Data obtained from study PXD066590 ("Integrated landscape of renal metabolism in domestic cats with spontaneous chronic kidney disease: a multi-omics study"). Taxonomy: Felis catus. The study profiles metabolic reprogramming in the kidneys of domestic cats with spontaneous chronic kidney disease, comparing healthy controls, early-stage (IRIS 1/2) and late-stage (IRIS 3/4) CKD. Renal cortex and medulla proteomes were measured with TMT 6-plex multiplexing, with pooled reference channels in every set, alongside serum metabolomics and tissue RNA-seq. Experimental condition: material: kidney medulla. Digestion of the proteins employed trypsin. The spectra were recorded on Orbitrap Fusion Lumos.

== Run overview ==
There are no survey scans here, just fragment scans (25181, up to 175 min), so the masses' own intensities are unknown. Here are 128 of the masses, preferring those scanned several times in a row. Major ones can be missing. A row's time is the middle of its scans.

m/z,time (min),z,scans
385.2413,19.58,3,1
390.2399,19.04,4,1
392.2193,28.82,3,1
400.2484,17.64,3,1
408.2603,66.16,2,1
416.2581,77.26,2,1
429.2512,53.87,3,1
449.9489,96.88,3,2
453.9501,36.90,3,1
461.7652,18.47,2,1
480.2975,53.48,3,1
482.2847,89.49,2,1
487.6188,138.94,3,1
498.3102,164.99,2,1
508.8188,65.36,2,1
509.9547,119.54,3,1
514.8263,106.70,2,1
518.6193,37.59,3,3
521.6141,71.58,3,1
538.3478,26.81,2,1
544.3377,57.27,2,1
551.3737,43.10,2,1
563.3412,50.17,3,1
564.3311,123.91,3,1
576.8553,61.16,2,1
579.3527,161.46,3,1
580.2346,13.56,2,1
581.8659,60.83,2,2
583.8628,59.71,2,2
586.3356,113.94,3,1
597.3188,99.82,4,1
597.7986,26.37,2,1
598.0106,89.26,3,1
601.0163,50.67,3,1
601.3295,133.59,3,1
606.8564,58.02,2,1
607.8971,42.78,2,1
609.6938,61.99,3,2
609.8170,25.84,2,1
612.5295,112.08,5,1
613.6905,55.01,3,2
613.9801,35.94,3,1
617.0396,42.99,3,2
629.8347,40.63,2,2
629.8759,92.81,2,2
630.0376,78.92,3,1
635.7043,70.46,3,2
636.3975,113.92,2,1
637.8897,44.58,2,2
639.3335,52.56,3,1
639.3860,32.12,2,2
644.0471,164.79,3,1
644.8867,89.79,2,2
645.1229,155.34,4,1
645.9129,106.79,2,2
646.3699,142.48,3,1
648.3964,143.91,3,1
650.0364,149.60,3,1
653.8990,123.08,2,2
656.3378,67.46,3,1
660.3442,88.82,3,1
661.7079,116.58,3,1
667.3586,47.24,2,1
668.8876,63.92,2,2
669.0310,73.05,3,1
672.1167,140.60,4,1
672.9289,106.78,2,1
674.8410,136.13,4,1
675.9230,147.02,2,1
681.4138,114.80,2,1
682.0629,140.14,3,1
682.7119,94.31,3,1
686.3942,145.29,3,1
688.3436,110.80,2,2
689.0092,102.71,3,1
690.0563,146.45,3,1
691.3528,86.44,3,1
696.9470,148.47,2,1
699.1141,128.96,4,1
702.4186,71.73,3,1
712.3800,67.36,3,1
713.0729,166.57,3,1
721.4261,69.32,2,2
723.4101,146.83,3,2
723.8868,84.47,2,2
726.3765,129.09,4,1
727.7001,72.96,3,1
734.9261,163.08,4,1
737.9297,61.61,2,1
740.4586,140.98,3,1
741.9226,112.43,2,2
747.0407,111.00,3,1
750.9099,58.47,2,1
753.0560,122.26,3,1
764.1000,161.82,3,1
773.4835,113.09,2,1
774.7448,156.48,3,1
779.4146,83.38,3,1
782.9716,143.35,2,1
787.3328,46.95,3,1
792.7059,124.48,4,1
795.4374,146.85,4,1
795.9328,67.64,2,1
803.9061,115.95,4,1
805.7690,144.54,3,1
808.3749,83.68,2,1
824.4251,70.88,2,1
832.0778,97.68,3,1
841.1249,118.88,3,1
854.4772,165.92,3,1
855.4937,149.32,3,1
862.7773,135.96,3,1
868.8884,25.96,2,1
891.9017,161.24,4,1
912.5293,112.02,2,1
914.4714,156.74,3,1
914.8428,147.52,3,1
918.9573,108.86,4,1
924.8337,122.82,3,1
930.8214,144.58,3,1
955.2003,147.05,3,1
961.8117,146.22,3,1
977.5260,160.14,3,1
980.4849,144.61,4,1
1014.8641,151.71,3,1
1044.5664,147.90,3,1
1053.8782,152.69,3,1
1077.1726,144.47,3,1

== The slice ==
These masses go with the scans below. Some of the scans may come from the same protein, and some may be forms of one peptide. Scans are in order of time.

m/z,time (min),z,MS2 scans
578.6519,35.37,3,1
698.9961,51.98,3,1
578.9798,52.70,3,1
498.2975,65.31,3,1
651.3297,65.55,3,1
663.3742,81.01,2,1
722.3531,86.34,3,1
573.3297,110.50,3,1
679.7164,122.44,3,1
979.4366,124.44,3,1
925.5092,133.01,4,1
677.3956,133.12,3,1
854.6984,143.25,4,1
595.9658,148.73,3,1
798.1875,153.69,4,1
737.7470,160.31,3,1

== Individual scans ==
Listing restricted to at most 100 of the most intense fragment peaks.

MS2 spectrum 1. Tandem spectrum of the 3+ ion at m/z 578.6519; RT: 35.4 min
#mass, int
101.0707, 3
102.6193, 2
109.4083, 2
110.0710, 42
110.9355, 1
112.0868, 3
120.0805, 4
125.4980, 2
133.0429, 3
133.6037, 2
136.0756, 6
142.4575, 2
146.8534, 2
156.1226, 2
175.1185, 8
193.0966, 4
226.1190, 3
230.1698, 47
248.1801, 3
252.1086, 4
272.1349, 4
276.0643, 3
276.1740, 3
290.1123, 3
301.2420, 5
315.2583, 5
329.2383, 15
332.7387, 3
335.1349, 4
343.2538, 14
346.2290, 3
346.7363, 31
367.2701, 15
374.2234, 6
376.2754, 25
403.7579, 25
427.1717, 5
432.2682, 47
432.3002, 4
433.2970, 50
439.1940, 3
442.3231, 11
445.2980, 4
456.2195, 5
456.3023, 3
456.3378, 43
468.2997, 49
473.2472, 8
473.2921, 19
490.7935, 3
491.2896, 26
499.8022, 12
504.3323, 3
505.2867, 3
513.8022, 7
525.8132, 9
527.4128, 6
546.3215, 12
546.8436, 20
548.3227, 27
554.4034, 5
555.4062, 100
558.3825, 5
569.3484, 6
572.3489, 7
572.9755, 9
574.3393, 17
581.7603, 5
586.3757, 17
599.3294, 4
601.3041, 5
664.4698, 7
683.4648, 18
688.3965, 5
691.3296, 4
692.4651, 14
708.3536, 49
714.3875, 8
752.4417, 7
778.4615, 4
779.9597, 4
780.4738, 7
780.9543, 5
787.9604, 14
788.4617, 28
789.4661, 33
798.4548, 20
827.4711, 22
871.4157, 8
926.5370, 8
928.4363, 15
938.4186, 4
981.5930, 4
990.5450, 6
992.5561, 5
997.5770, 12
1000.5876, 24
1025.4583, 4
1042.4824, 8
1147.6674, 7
Explained peaks:
  110.0710 immonium H
  133.0429 immonium C(cam)
  136.0756 immonium Y
  230.1698 whole tag
  252.1086 internal HN
  276.0643 internal C[+57.0215]D
  315.2583 a1
  335.1349 internal NGY
  343.2538 b1
  346.7363 b4(2+)
  376.2754 y1
  403.7579 b5(2+)
  432.2682 b6(2+)
  433.2970 y2
  456.3378 b2
  505.2867 b7-NH3(2+)
  513.8022 b7(2+)
  527.4128 a3
  548.3227 y3
  555.4062 b3
  572.9755 prec-NH3(3+)
  581.7603 y8-NH3(2+)
  664.4698 a4
  691.3296 y4-NH3
  692.4651 b4
  708.3536 y4
  871.4157 y5
  928.4363 y6
  1025.4583 y7-NH3
  1042.4824 y7
Proposed peptide: [+229.1629]-LIVHNGYC[+57.0215]DGK[+229.1629]
Estimated confidence: 99%
Close rivals: none
Protein: Retinol binding protein 4 (RBP4, M5AXY1)

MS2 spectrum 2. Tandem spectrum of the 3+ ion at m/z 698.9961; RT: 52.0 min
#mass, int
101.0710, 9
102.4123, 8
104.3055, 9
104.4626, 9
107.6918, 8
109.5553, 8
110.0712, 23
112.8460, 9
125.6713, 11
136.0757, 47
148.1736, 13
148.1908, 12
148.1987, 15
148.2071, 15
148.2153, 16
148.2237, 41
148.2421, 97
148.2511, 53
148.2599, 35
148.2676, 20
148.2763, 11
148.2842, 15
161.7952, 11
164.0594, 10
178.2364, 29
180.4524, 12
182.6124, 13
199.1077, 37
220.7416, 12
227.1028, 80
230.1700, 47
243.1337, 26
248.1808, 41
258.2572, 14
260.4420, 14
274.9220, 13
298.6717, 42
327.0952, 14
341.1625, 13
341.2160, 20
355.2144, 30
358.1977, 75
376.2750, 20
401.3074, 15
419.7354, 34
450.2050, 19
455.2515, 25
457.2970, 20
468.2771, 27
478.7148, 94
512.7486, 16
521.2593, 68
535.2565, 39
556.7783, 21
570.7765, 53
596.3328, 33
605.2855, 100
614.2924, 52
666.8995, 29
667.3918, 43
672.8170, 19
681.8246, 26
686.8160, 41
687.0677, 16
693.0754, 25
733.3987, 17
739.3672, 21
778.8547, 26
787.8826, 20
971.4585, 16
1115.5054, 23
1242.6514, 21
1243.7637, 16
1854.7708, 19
Explained peaks:
  110.0712 immonium H
  136.0757 immonium Y
  230.1700 whole tag
  243.1337 y2-H2O
  358.1977 y3
  450.2050 b6(2+)
  478.7148 b7(2+)
  521.2593 y4
  535.2565 b8(2+)
  570.7765 b9(2+)
  605.2855 b10-H2O(2+)
  614.2924 b10(2+)
  686.8160 b11-H2O(2+)
  739.3672 b5
  778.8547 b13-H2O(2+)
Proposed peptide: [+229.1629]-NSGNHC[+57.0215]GIASYPSYPEI
Estimated confidence: 99%
Close rivals: none
Protein: Cathepsin S (CTSS, A0ABI7ZW52)

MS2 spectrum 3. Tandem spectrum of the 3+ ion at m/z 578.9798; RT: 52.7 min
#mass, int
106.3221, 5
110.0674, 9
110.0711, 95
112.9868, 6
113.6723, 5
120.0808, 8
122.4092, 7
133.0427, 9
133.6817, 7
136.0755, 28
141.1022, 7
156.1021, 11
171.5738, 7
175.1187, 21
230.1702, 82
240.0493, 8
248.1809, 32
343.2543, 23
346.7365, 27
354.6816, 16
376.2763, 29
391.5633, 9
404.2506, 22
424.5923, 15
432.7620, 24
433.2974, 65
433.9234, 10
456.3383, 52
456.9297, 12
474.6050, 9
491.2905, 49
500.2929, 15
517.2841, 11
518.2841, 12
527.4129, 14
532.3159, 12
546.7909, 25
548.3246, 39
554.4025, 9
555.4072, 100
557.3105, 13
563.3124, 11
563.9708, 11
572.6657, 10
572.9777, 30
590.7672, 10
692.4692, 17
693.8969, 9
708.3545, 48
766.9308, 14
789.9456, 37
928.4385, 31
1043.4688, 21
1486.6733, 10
Relative to scan 1, the neutral mass is about 0.98 Da heavier. Recurring here: scan 1's b3, b4, b4(2+), y1, y2, y3, y4 and y6. Moved by the same mass, divided by the ion's charge: scan 1's b5(2+) to 404.2506, b6(2+) to 432.7620, y7 to 1043.4688.
Explained peaks:
  110.0711 immonium H
  133.0427 immonium C(cam)
  136.0755 immonium Y
  230.1702 whole tag
  343.2543 b1
  346.7365 b4(2+)
  354.6816 y4(2+)
  376.2763 y1
  404.2506 b5(2+)
  432.7620 b6(2+)
  433.2974 y2
  456.3383 b2
  527.4129 a3
  548.3246 y3
  555.4072 b3
  572.9777 prec-H2O(3+)
  590.7672 y8(2+)
  692.4692 b4
  708.3545 y4
  928.4385 y6
  1043.4688 y7
Proposed peptide: [+229.1629]-LIVHN[+0.9840]GYC[+57.0215]DGK[+229.1629]
Estimated confidence: 99%
Close rivals: none
Protein: Retinol binding protein 4 (RBP4, M5AXY1)

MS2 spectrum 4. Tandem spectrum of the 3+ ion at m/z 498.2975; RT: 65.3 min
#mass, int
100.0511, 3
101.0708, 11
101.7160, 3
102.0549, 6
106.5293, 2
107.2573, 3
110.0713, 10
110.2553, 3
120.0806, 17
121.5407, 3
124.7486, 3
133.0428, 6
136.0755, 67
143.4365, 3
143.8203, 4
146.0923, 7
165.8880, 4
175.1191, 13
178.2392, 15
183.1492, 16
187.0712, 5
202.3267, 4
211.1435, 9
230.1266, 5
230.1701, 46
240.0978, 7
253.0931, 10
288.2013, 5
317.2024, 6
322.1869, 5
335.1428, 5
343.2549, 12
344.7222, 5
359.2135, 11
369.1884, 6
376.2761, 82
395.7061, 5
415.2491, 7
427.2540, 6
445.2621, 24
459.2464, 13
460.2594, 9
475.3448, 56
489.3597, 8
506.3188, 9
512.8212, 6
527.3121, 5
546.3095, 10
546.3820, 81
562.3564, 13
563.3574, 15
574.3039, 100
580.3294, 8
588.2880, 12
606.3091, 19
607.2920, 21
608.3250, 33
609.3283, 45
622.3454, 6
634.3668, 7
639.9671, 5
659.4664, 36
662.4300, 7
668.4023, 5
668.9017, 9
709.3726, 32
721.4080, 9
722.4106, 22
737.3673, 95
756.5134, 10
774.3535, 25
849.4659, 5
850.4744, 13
Explained peaks:
  102.0549 immonium E
  136.0755 immonium Y
  183.1492 internal PL-CO
  211.1435 internal PL
  230.1701 whole tag
  359.2135 b1
  376.2761 y1
  460.2594 b2
  475.3448 y2
  546.3095 a3
  546.3820 y3
  574.3039 b3
  659.4664 y4
  709.3726 a4
  737.3673 b4
  756.5134 y5
Proposed peptide: [+229.1629]-ETNYPLAVK[+229.1629]
Estimated confidence: 99%
Close rivals: none
Protein: Triosephosphate isomerase (USP5, A0ABI7XRR2)

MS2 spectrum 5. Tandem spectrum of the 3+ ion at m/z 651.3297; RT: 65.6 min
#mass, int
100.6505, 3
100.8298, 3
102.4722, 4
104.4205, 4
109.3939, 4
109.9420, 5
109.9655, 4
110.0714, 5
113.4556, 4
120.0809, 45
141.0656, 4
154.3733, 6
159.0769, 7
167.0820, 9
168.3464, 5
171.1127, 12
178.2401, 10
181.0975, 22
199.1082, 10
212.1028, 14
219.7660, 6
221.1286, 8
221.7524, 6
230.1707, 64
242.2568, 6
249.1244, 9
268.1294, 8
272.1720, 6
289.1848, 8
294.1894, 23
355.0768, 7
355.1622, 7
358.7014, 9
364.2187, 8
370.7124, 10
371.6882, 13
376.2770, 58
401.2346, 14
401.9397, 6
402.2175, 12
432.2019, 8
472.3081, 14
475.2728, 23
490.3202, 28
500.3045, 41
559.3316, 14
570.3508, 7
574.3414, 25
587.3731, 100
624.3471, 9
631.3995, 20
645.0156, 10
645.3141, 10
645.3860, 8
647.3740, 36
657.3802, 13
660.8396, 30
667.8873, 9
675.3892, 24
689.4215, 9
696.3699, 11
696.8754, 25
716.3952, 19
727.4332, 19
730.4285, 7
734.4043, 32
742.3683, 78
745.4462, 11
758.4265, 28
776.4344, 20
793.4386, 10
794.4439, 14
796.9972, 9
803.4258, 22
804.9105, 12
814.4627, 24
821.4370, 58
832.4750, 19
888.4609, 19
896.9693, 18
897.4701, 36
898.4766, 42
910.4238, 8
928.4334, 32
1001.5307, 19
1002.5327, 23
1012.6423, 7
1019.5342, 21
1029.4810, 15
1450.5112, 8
Explained peaks:
  120.0809 immonium F
  230.1707 whole tag
  272.1720 y2
  371.6882 y6(2+)
  432.2019 y3
  475.2728 b3
  574.3414 b4
  645.3141 y5
  657.3802 b5-H2O
  675.3892 b5
  742.3683 y6
  758.4265 b6-H2O
  776.4344 b6
  910.4238 y8-H2O
  928.4334 y8
  1029.4810 y9
Proposed peptide: [+229.1629]-ASSVTTFTGEPNVC[+57.0215]PR
Estimated confidence: 99%
Close rivals: none
Protein: Cysteine-rich protein 2 (CRIP2, A0ABI7X408)

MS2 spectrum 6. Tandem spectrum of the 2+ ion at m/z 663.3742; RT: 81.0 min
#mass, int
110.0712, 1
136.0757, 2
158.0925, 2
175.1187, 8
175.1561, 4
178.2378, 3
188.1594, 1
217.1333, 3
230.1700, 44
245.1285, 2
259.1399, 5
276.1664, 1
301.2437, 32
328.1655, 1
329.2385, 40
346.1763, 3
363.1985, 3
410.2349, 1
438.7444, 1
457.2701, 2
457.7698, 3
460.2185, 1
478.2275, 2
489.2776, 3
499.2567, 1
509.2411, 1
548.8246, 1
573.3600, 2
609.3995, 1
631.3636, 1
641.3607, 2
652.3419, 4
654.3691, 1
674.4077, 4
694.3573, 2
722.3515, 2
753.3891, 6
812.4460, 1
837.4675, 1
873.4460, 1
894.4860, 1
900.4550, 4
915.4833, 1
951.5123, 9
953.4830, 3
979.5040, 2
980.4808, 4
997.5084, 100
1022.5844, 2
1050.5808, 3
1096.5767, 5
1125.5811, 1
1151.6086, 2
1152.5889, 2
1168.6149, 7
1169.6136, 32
Explained peaks:
  136.0757 immonium Y
  158.0925 y1-NH3
  175.1187 y1
  217.1333 internal PF-CO
  230.1700 whole tag
  245.1285 internal PF
  259.1399 y2-NH3
  276.1664 y2
  301.2437 a1
  328.1655 internal PFT-H2O
  329.2385 b1
  346.1763 internal PFT
  489.2776 y5
  499.2567 y9(2+)
  509.2411 internal PFTY
  573.3600 b3
  652.3419 y6
  654.3691 prec-H2O(2+)
  674.4077 b4
  753.3891 y7
  837.4675 b5
  894.4860 b6
  900.4550 y8
  951.5123 b7
  979.5040 y9-H2O
  980.4808 y9-NH3
  997.5084 y9
  1022.5844 a8
  1050.5808 b8
Proposed peptide: [+229.1629]-VPFTYGGVTR
Estimated confidence: 99%
Close rivals: none
Protein: Joining chain of multimeric IgA and IgM (AK6, A0ABI7X8W1)

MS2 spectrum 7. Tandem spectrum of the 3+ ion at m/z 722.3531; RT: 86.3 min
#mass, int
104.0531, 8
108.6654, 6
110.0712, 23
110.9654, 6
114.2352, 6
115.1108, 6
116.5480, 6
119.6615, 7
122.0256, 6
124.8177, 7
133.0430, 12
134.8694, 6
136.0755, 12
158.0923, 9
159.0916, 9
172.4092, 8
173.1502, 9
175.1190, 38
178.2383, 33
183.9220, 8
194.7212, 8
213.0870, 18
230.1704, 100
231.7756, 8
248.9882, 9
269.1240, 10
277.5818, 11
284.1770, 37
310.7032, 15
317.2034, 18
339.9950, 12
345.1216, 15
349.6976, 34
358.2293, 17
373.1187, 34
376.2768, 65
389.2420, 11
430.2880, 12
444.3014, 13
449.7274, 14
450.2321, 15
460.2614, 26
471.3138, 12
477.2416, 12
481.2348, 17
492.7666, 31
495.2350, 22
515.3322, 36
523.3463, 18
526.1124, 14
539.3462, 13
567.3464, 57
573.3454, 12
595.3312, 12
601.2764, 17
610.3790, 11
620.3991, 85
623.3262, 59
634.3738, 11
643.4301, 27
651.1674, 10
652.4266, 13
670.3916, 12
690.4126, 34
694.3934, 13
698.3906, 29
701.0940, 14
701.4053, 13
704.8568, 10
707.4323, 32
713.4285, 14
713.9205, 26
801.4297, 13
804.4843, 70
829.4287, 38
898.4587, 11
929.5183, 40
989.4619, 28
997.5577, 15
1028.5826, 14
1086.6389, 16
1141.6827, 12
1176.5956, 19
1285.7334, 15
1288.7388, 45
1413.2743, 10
Explained peaks:
  104.0531 immonium M
  110.0712 immonium H
  133.0430 immonium C(cam)
  230.1704 whole tag
  284.1770 b3(2+)
  310.7032 y3(2+)
  317.2034 b1
  345.1216 internal C[+57.0215]PS
  349.6976 b4(2+)
  373.1187 internal C[+57.0215]PD
  376.2768 y1
  430.2880 b2
  495.2350 b6(2+)
  523.3463 y2
  567.3464 b3
  601.2764 b8(2+)
  620.3991 y3
  670.3916 a4
  698.3906 b4
  707.4323 y4
  801.4297 a5
  804.4843 y5
  829.4287 b5
  989.4619 b6
  1176.5956 y8
Proposed peptide: [+229.1629]-SIHMMC[+57.0215]PDC[+57.0215]PSPFK[+229.1629]
Estimated confidence: 99%
Close rivals: none
Protein: Cystatin fetuin-B-type domain-containing protein (FETUB, A0ABI7ZI23)

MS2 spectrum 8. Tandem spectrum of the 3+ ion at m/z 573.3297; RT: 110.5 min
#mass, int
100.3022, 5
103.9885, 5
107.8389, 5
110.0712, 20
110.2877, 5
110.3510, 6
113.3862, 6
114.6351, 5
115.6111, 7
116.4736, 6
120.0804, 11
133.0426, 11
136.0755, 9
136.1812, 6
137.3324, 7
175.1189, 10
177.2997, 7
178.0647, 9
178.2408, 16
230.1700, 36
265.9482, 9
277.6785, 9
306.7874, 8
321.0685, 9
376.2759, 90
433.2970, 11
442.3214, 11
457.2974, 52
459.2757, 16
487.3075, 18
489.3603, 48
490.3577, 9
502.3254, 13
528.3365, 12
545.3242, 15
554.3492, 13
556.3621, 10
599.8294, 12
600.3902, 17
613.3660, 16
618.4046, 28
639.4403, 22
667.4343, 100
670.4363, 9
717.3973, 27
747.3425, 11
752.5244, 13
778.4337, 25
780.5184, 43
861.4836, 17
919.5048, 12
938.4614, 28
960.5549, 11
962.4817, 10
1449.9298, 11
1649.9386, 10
Explained peaks:
  133.0426 immonium C(cam)
  230.1700 whole tag
  321.0685 internal C[+57.0215]C[+57.0215]
  376.2759 y1
  457.2974 b3
  489.3603 y2
  554.3492 b4
  600.3902 y3-H2O
  618.4046 y3
  639.4403 a5
  667.4343 b5
  752.5244 a6
  778.4337 y4
  780.5184 b6
  938.4614 y5
Proposed peptide: [+229.1629]-VGAPLIC[+57.0215]C[+57.0215]EIK[+229.1629]
Estimated confidence: 99%
Close rivals: none
Protein: long-chain-fatty-acid--CoA ligase (ACSL4, A0ABI7XE63)

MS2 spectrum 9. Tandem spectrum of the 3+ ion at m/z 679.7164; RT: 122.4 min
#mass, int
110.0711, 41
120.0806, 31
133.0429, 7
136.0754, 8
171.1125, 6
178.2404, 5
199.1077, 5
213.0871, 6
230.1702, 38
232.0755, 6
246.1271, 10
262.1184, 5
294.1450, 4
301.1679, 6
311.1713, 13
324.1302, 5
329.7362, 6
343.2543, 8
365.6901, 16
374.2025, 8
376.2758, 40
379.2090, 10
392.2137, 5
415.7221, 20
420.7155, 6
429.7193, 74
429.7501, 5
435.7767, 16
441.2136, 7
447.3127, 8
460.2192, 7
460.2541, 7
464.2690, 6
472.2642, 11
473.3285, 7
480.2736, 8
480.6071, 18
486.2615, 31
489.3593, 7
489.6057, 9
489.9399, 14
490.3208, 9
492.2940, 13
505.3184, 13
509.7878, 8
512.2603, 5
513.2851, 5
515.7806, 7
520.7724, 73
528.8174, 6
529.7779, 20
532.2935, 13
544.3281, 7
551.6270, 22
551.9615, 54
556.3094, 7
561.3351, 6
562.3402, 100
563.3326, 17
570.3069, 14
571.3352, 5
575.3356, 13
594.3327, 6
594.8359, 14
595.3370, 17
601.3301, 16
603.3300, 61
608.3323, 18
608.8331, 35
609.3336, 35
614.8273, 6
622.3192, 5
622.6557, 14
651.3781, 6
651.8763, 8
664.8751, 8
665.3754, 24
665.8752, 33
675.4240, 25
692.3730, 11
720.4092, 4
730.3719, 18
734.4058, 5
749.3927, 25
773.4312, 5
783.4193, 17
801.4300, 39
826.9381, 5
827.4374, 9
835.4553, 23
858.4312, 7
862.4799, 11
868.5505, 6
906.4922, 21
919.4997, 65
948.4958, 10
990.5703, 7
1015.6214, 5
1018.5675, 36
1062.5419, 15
Explained peaks:
  110.0711 immonium H
  133.0429 immonium C(cam)
  171.1125 b2
  230.1702 whole tag
  376.2758 y1
  379.2090 b4
  460.2541 b10(2+)
  492.2940 b5
  505.3184 y2
  509.7878 b11(2+)
  544.3281 y3-H2O
  562.3402 y3
  563.3326 b6
  664.8751 y11-NH3(2+)
  675.4240 y4
  692.3730 b7
  749.3927 b8
  773.4312 y13(2+)
  835.4553 y5
  862.4799 b9
  906.4922 y6
  919.4997 b10
  990.5703 a11
  1018.5675 b11
Proposed peptide: VAHALAEGLGVIAC[+57.0215]IGEK[+229.1629]
Estimated confidence: 99%
Close rivals: none
Protein: Triosephosphate isomerase (USP5, A0ABI7XRR2)

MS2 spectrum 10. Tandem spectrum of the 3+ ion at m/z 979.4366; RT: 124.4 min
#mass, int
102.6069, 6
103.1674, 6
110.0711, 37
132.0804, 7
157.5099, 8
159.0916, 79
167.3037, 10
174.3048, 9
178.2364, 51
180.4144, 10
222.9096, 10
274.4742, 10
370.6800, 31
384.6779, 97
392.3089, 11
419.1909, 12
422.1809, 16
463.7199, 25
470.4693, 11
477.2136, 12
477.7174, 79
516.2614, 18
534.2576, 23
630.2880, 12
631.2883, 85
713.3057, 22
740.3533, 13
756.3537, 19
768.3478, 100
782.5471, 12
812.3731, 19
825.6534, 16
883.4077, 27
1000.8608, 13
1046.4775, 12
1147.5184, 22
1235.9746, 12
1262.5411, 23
Explained peaks:
  110.0711 immonium H
  159.0916 immonium W
  384.6779 b5(2+)
  422.1809 y3
  477.7174 b6(2+)
  516.2614 b3
  534.2576 b7(2+)
  631.2883 b4
  713.3057 y5
  740.3533 a5
  756.3537 b11(2+)
  768.3478 b5
  812.3731 y6
  883.4077 y7
  1046.4775 y8
  1147.5184 y9
  1262.5411 y10
Proposed peptide: [+229.1629]-GNDDHWIIDTDYDTYAVQYSC[+57.0215]R
Estimated confidence: 99%
Close rivals: none
Protein: Retinol binding protein 4 (RBP4, M5AXY1)

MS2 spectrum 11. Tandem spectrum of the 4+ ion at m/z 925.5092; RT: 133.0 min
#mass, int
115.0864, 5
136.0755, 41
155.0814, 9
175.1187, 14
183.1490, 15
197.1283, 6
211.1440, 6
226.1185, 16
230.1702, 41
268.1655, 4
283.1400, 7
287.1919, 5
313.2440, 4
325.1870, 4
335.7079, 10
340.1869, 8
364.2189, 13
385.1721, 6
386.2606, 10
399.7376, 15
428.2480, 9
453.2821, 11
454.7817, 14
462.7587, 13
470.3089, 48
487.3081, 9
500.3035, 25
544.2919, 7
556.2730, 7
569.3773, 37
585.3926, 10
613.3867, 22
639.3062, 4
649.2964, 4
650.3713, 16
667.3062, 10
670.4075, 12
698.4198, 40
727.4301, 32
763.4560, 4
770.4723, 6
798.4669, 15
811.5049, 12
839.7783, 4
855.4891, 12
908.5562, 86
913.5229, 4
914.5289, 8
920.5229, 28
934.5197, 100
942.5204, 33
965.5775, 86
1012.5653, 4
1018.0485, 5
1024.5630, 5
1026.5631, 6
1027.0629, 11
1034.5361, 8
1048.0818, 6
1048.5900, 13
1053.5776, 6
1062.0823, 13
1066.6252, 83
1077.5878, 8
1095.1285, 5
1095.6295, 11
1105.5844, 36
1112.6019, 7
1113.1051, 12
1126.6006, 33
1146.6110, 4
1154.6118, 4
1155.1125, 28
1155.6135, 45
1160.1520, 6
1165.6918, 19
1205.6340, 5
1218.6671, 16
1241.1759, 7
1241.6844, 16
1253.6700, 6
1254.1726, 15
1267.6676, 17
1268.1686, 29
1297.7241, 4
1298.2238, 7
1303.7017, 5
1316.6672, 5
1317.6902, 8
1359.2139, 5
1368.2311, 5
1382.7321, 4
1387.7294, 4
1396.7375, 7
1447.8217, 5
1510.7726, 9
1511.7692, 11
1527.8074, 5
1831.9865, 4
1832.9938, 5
Explained peaks:
  136.0755 immonium Y
  155.0814 internal GP
  175.1187 y1
  183.1490 internal PI-CO
  197.1283 internal VP
  211.1440 internal PI
  226.1185 internal PQ
  230.1702 whole tag
  268.1655 internal GPI
  283.1400 internal GPQ
  287.1919 b1
  325.1870 internal PQV
  340.1869 internal PIE
  385.1721 internal PSAE
  386.2606 b2
  453.2821 y4-NH3
  454.7817 y8(2+)
  470.3089 y4
  487.3081 internal EK[+229.1629]
  500.3035 b3
  569.3773 y5
  585.3926 a4
  613.3867 b4
  650.3713 internal YEK[+229.1629]
  670.4075 b5
  698.4198 y6
  727.4301 b6
  763.4560 internal IYEK[+229.1629]
  770.4723 a7
  798.4669 b7
  811.5049 y7
  855.4891 b8
  908.5562 y8
  914.5289 a9
  934.5197 b14(2+)
  942.5204 b9
  965.5775 y9
  1018.0485 b16-NH3(2+)
  1026.5631 b16(2+)
  1027.0629 b16(2+)+i
  1062.0823 b17(2+)
  1066.6252 y10
  1077.5878 a10
  1095.1285 y19(2+)
  1095.6295 y19(2+)+i
  1105.5844 b10
  1126.6006 b18(2+)
  1155.1125 b19(2+)
  1155.6135 b19(2+)+i
  1165.6918 y11
  1218.6671 b11
  1241.1759 y21(2+)
  1241.6844 y21(2+)+i
  1267.6676 b21(2+)
  1268.1686 b21(2+)+i
  1297.7241 y22(2+)
  1298.2238 y22(2+)+i
  1359.2139 b23-NH3(2+)
  1387.7294 b24-NH3(2+)
  1447.8217 y14
  1510.7726 b13
  1511.7692 b13+i
  1831.9865 y18
  1832.9938 y18+i
Proposed peptide: [+229.1629]-GVNIGGAGSYIYEK[+229.1629]PSAEGPQVTGPIEVPVVR
Estimated confidence: 99%
Close rivals: none
Protein: Cysteine-rich protein 2 (CRIP2, A0ABI7X408)

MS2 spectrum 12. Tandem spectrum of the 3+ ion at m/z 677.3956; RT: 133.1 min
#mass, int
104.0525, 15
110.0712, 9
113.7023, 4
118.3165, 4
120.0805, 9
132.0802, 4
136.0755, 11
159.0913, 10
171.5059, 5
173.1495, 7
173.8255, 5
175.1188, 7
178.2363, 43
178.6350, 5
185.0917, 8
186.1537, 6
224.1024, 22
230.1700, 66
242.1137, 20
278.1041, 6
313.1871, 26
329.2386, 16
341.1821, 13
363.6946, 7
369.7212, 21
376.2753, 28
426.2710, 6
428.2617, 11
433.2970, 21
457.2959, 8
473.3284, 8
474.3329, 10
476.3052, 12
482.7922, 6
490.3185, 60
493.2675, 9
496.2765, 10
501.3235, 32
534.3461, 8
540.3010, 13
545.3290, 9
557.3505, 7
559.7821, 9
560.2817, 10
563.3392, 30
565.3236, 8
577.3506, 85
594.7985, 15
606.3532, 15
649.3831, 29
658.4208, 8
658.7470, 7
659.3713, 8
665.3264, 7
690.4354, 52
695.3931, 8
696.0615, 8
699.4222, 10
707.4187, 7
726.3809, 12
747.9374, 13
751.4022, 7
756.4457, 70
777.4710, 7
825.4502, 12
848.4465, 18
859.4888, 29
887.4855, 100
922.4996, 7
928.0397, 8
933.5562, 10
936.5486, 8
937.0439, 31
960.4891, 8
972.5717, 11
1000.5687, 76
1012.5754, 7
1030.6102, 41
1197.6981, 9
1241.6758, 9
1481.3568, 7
Explained peaks:
  104.0525 immonium M
  185.0917 internal PS
  224.1024 internal PSG-H2O
  230.1700 whole tag
  242.1137 internal PSG
  341.1821 internal PSGV
  376.2753 y1
  433.2970 y2
  473.3284 a3
  490.3185 y3
  501.3235 b3
  563.3392 y10-H2O(2+)
  577.3506 y4
  690.4354 y5
  699.4222 b5
  756.4457 b6
  859.4888 a7
  887.4855 b7
  933.5562 y8
  972.5717 a8
  1000.5687 b8
  1030.6102 y9
  1241.6758 b11
Proposed peptide: [+229.1629]-GLTPTGMLPSGVLSGGK[+229.1629]
Estimated confidence: 99%
Close rivals: none
Protein: Serine/threonine-protein phosphatase (PPP3CA, A0ABI7YHL1)

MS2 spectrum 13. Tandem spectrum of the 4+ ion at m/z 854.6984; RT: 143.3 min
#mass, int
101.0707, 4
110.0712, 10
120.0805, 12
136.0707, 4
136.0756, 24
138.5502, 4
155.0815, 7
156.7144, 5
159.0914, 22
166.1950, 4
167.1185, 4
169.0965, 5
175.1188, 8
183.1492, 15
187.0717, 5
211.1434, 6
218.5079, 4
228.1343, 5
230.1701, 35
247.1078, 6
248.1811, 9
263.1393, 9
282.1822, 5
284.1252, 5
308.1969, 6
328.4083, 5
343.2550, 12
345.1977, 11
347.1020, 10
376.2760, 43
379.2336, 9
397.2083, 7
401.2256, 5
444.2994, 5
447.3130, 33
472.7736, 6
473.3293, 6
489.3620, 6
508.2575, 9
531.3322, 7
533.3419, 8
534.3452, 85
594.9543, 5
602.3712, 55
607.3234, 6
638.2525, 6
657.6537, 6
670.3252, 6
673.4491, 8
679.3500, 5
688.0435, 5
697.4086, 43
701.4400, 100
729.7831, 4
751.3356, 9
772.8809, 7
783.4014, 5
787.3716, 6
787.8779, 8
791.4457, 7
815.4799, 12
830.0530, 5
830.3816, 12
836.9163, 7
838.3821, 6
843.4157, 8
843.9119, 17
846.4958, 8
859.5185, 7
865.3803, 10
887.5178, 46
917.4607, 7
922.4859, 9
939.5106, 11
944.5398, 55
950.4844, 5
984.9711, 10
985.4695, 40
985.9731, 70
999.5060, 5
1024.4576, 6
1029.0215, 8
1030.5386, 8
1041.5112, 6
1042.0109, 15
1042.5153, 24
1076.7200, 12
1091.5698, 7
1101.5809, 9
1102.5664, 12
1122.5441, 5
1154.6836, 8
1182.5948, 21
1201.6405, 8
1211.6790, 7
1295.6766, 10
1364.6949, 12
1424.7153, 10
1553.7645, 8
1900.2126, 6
Explained peaks:
  101.0707 immonium Q
  110.0712 immonium H
  136.0756 immonium Y
  155.0815 internal GP
  159.0914 immonium W
  183.1492 internal PL-CO
  187.0717 internal GE
  211.1434 internal PL
  228.1343 internal LN
  230.1701 whole tag
  343.2550 b1
  347.1020 internal GEC[+57.0215]
  376.2760 y1
  397.2083 internal PLGE
  444.2994 b2
  447.3130 y2
  531.3322 b3
  534.3452 y3
  602.3712 b4
  670.3252 internal PLGEC[+57.0215]I
  673.4491 a5
  697.4086 y4
  701.4400 b5
  772.8809 y12-NH3(2+)
  836.9163 y14-NH3(2+)
  859.5185 a6
  887.5178 b6
  922.4859 y6-NH3
  939.5106 y6
  944.5398 b7
  1122.5441 y19-H2O(2+)
  1154.6836 b9
  1182.5948 b21(2+)
  1295.6766 y10
  1424.7153 y11
Proposed peptide: [+229.1629]-ITSAVWGPLGEC[+57.0215]IIAGHEGGELNQYSAK[+229.1629]
Estimated confidence: 99%
Close rivals: none
Protein: Eukaryotic translation initiation factor 3 subunit I (EIF3I, A0ABI8ALP4)

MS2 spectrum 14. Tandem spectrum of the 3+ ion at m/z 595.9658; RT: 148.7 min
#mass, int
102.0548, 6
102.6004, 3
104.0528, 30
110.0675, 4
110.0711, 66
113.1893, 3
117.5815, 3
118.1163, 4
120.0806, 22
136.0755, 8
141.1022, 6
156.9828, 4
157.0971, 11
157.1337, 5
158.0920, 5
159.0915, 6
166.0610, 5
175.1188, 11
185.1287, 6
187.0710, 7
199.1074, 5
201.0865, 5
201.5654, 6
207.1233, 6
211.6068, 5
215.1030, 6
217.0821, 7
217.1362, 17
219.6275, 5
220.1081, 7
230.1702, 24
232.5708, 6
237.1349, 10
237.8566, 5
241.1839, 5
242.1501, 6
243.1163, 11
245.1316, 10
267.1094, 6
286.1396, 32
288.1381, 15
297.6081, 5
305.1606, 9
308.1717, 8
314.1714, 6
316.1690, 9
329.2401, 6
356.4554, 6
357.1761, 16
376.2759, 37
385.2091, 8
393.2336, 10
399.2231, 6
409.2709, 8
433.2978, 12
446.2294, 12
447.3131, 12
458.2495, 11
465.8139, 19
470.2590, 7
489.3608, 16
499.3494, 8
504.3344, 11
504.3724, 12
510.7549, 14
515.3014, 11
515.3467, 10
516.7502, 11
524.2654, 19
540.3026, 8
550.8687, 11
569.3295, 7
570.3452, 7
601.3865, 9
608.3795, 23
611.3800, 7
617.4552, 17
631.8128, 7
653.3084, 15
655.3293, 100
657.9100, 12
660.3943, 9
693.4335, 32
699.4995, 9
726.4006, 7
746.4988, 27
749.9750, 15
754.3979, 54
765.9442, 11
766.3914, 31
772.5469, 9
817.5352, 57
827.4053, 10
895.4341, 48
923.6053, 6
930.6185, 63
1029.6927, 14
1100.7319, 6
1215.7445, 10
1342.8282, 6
Explained peaks:
  102.0548 immonium E
  104.0528 immonium M
  110.0711 immonium H
  120.0806 immonium F
  136.0755 immonium Y
  158.0920 y1-NH3
  175.1188 y1
  230.1702 whole tag
  305.1606 y2-NH3
  314.1714 internal LEA
  393.2336 b1
  446.2294 b5(2+)
  510.7549 b6(2+)
  516.7502 y8(2+)
  524.2654 y4
  540.3026 b2
  631.8128 b8(2+)
  653.3084 y5
  655.3293 b3
  726.4006 a4
  754.3979 b4
  766.3914 y6
  895.4341 y7
Proposed peptide: [+229.1629]-YFDVHELEAMFR
Estimated confidence: 99%
Close rivals: none
Protein: SH3 domain-containing protein (MIA3, A0ABI7W3I9)

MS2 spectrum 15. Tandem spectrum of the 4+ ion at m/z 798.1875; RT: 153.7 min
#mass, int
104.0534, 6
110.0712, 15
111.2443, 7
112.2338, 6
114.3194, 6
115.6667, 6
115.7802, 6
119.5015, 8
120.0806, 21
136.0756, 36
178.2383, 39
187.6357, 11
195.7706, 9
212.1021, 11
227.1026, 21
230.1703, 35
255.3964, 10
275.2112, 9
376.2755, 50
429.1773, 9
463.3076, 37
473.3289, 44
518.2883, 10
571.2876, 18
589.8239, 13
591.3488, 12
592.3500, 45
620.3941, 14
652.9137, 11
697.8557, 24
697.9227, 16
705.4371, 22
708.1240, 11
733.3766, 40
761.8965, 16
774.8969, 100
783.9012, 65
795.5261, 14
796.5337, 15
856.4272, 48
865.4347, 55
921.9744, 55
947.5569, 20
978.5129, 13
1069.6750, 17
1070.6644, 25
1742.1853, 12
Explained peaks:
  110.0712 immonium H
  136.0756 immonium Y
  230.1703 whole tag
  376.2755 y1
  463.3076 y2
  589.8239 b9(2+)
  592.3500 y3
  697.8557 b11(2+)
  705.4371 y4
  733.3766 b12(2+)
  774.8969 b13-H2O(2+)
  783.9012 b13(2+)
  856.4272 b14-H2O(2+)
  865.4347 b14(2+)
  921.9744 b15(2+)
  947.5569 y6
  978.5129 b16(2+)
Proposed peptide: [+229.1629]-EAVVHGLNESEATYLITSVELLESK[+229.1629]
Estimated confidence: 99%
Close rivals: none
Protein: long-chain-fatty-acid--CoA ligase (ACSL4, A0ABI7XE63)

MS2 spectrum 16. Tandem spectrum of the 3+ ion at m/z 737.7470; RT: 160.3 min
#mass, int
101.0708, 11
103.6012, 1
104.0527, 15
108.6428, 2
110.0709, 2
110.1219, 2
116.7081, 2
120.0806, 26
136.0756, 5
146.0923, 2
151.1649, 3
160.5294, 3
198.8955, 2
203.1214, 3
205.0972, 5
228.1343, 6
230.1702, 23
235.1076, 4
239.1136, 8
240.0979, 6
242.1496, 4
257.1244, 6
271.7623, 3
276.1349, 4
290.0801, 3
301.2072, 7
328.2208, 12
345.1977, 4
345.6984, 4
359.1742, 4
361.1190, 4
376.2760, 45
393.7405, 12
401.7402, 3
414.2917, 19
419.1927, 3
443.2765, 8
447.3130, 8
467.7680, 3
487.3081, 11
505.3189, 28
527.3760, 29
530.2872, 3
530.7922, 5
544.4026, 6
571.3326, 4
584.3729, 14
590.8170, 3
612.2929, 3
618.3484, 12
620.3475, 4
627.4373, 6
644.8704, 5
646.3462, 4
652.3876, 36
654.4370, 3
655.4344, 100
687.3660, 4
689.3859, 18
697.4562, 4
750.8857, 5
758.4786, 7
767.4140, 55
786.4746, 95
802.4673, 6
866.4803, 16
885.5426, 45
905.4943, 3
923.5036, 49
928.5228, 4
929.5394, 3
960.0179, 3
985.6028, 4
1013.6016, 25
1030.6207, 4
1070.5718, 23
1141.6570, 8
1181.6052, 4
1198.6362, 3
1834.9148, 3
Explained peaks:
  101.0708 immonium Q
  104.0527 immonium M
  120.0806 immonium F
  205.0972 internal FG
  228.1343 internal VQ
  230.1702 whole tag
  242.1496 internal LQ
  257.1244 internal QQ
  276.1349 internal QF
  301.2072 b1
  359.1742 internal QMV
  376.2760 y1
  414.2917 b2
  419.1927 internal FGVD
  487.3081 y2-H2O
  505.3189 y2
  527.3760 b3
  590.8170 y8-H2O(2+)
  627.4373 a4
  652.3876 y3
  655.4344 b4
  758.4786 a5
  767.4140 y4
  786.4746 b5
  866.4803 y5
  885.5426 b6
  905.4943 y6-H2O
  923.5036 y6
  985.6028 a7
  1013.6016 b7
  1070.5718 y7
  1141.6570 b8
  1181.6052 y8-NH3
  1198.6362 y8
Proposed peptide: [+229.1629]-ALLQMVQQFGVDFEK[+229.1629]
Estimated confidence: 99%
Close rivals: none
Protein: dynamin GTPase (DNM2, A0ABI8ALH0)

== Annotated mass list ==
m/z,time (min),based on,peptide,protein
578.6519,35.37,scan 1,[+229.1629]-LIVHNGYC[+57.0215]DGK[+229.1629],RBP4
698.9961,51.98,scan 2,[+229.1629]-NSGNHC[+57.0215]GIASYPSYPEI,CTSS
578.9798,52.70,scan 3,[+229.1629]-LIVHN[+0.9840]GYC[+57.0215]DGK[+229.1629],RBP4
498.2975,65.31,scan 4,[+229.1629]-ETNYPLAVK[+229.1629],USP5
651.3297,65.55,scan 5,[+229.1629]-ASSVTTFTGEPNVC[+57.0215]PR,CRIP2
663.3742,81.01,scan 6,[+229.1629]-VPFTYGGVTR,AK6
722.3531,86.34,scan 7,[+229.1629]-SIHMMC[+57.0215]PDC[+57.0215]PSPFK[+229.1629],FETUB
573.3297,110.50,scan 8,[+229.1629]-VGAPLIC[+57.0215]C[+57.0215]EIK[+229.1629],ACSL4
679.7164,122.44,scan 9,VAHALAEGLGVIAC[+57.0215]IGEK[+229.1629],USP5
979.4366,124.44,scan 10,[+229.1629]-GNDDHWIIDTDYDTYAVQYSC[+57.0215]R,RBP4
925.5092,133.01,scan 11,[+229.1629]-GVNIGGAGSYIYEK[+229.1629]PSAEGPQVTGPIEVPVVR,CRIP2
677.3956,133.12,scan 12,[+229.1629]-GLTPTGMLPSGVLSGGK[+229.1629],PPP3CA
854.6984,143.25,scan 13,[+229.1629]-ITSAVWGPLGEC[+57.0215]IIAGHEGGELNQYSAK[+229.1629],EIF3I
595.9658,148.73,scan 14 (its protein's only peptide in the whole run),[+229.1629]-YFDVHELEAMFR,MIA3 (rests on one peptide)
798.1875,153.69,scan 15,[+229.1629]-EAVVHGLNESEATYLITSVELLESK[+229.1629],ACSL4
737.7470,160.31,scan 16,[+229.1629]-ALLQMVQQFGVDFEK[+229.1629],DNM2

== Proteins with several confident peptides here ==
- Scans 1, 3 and 10: 2 peptides of Retinol binding protein 4 (RBP4, M5AXY1). These scans cover residues 118-139 and 185-195 of its 201 residues.
- Scans 4 and 9: 2 peptides of Triosephosphate isomerase (USP5, A0ABI7XRR2). These scans cover residues 272-280 and 955-972 of its 1090 residues.
- Scans 5 and 11: 2 peptides of Cysteine-rich protein 2 (CRIP2, A0ABI7X408). These scans cover residues 57-88 and 104-119 of its 199 residues.
- Scans 8 and 15: 2 peptides of long-chain-fatty-acid--CoA ligase (ACSL4, A0ABI7XE63). These scans cover residues 187-211 and 488-498 of its 745 residues.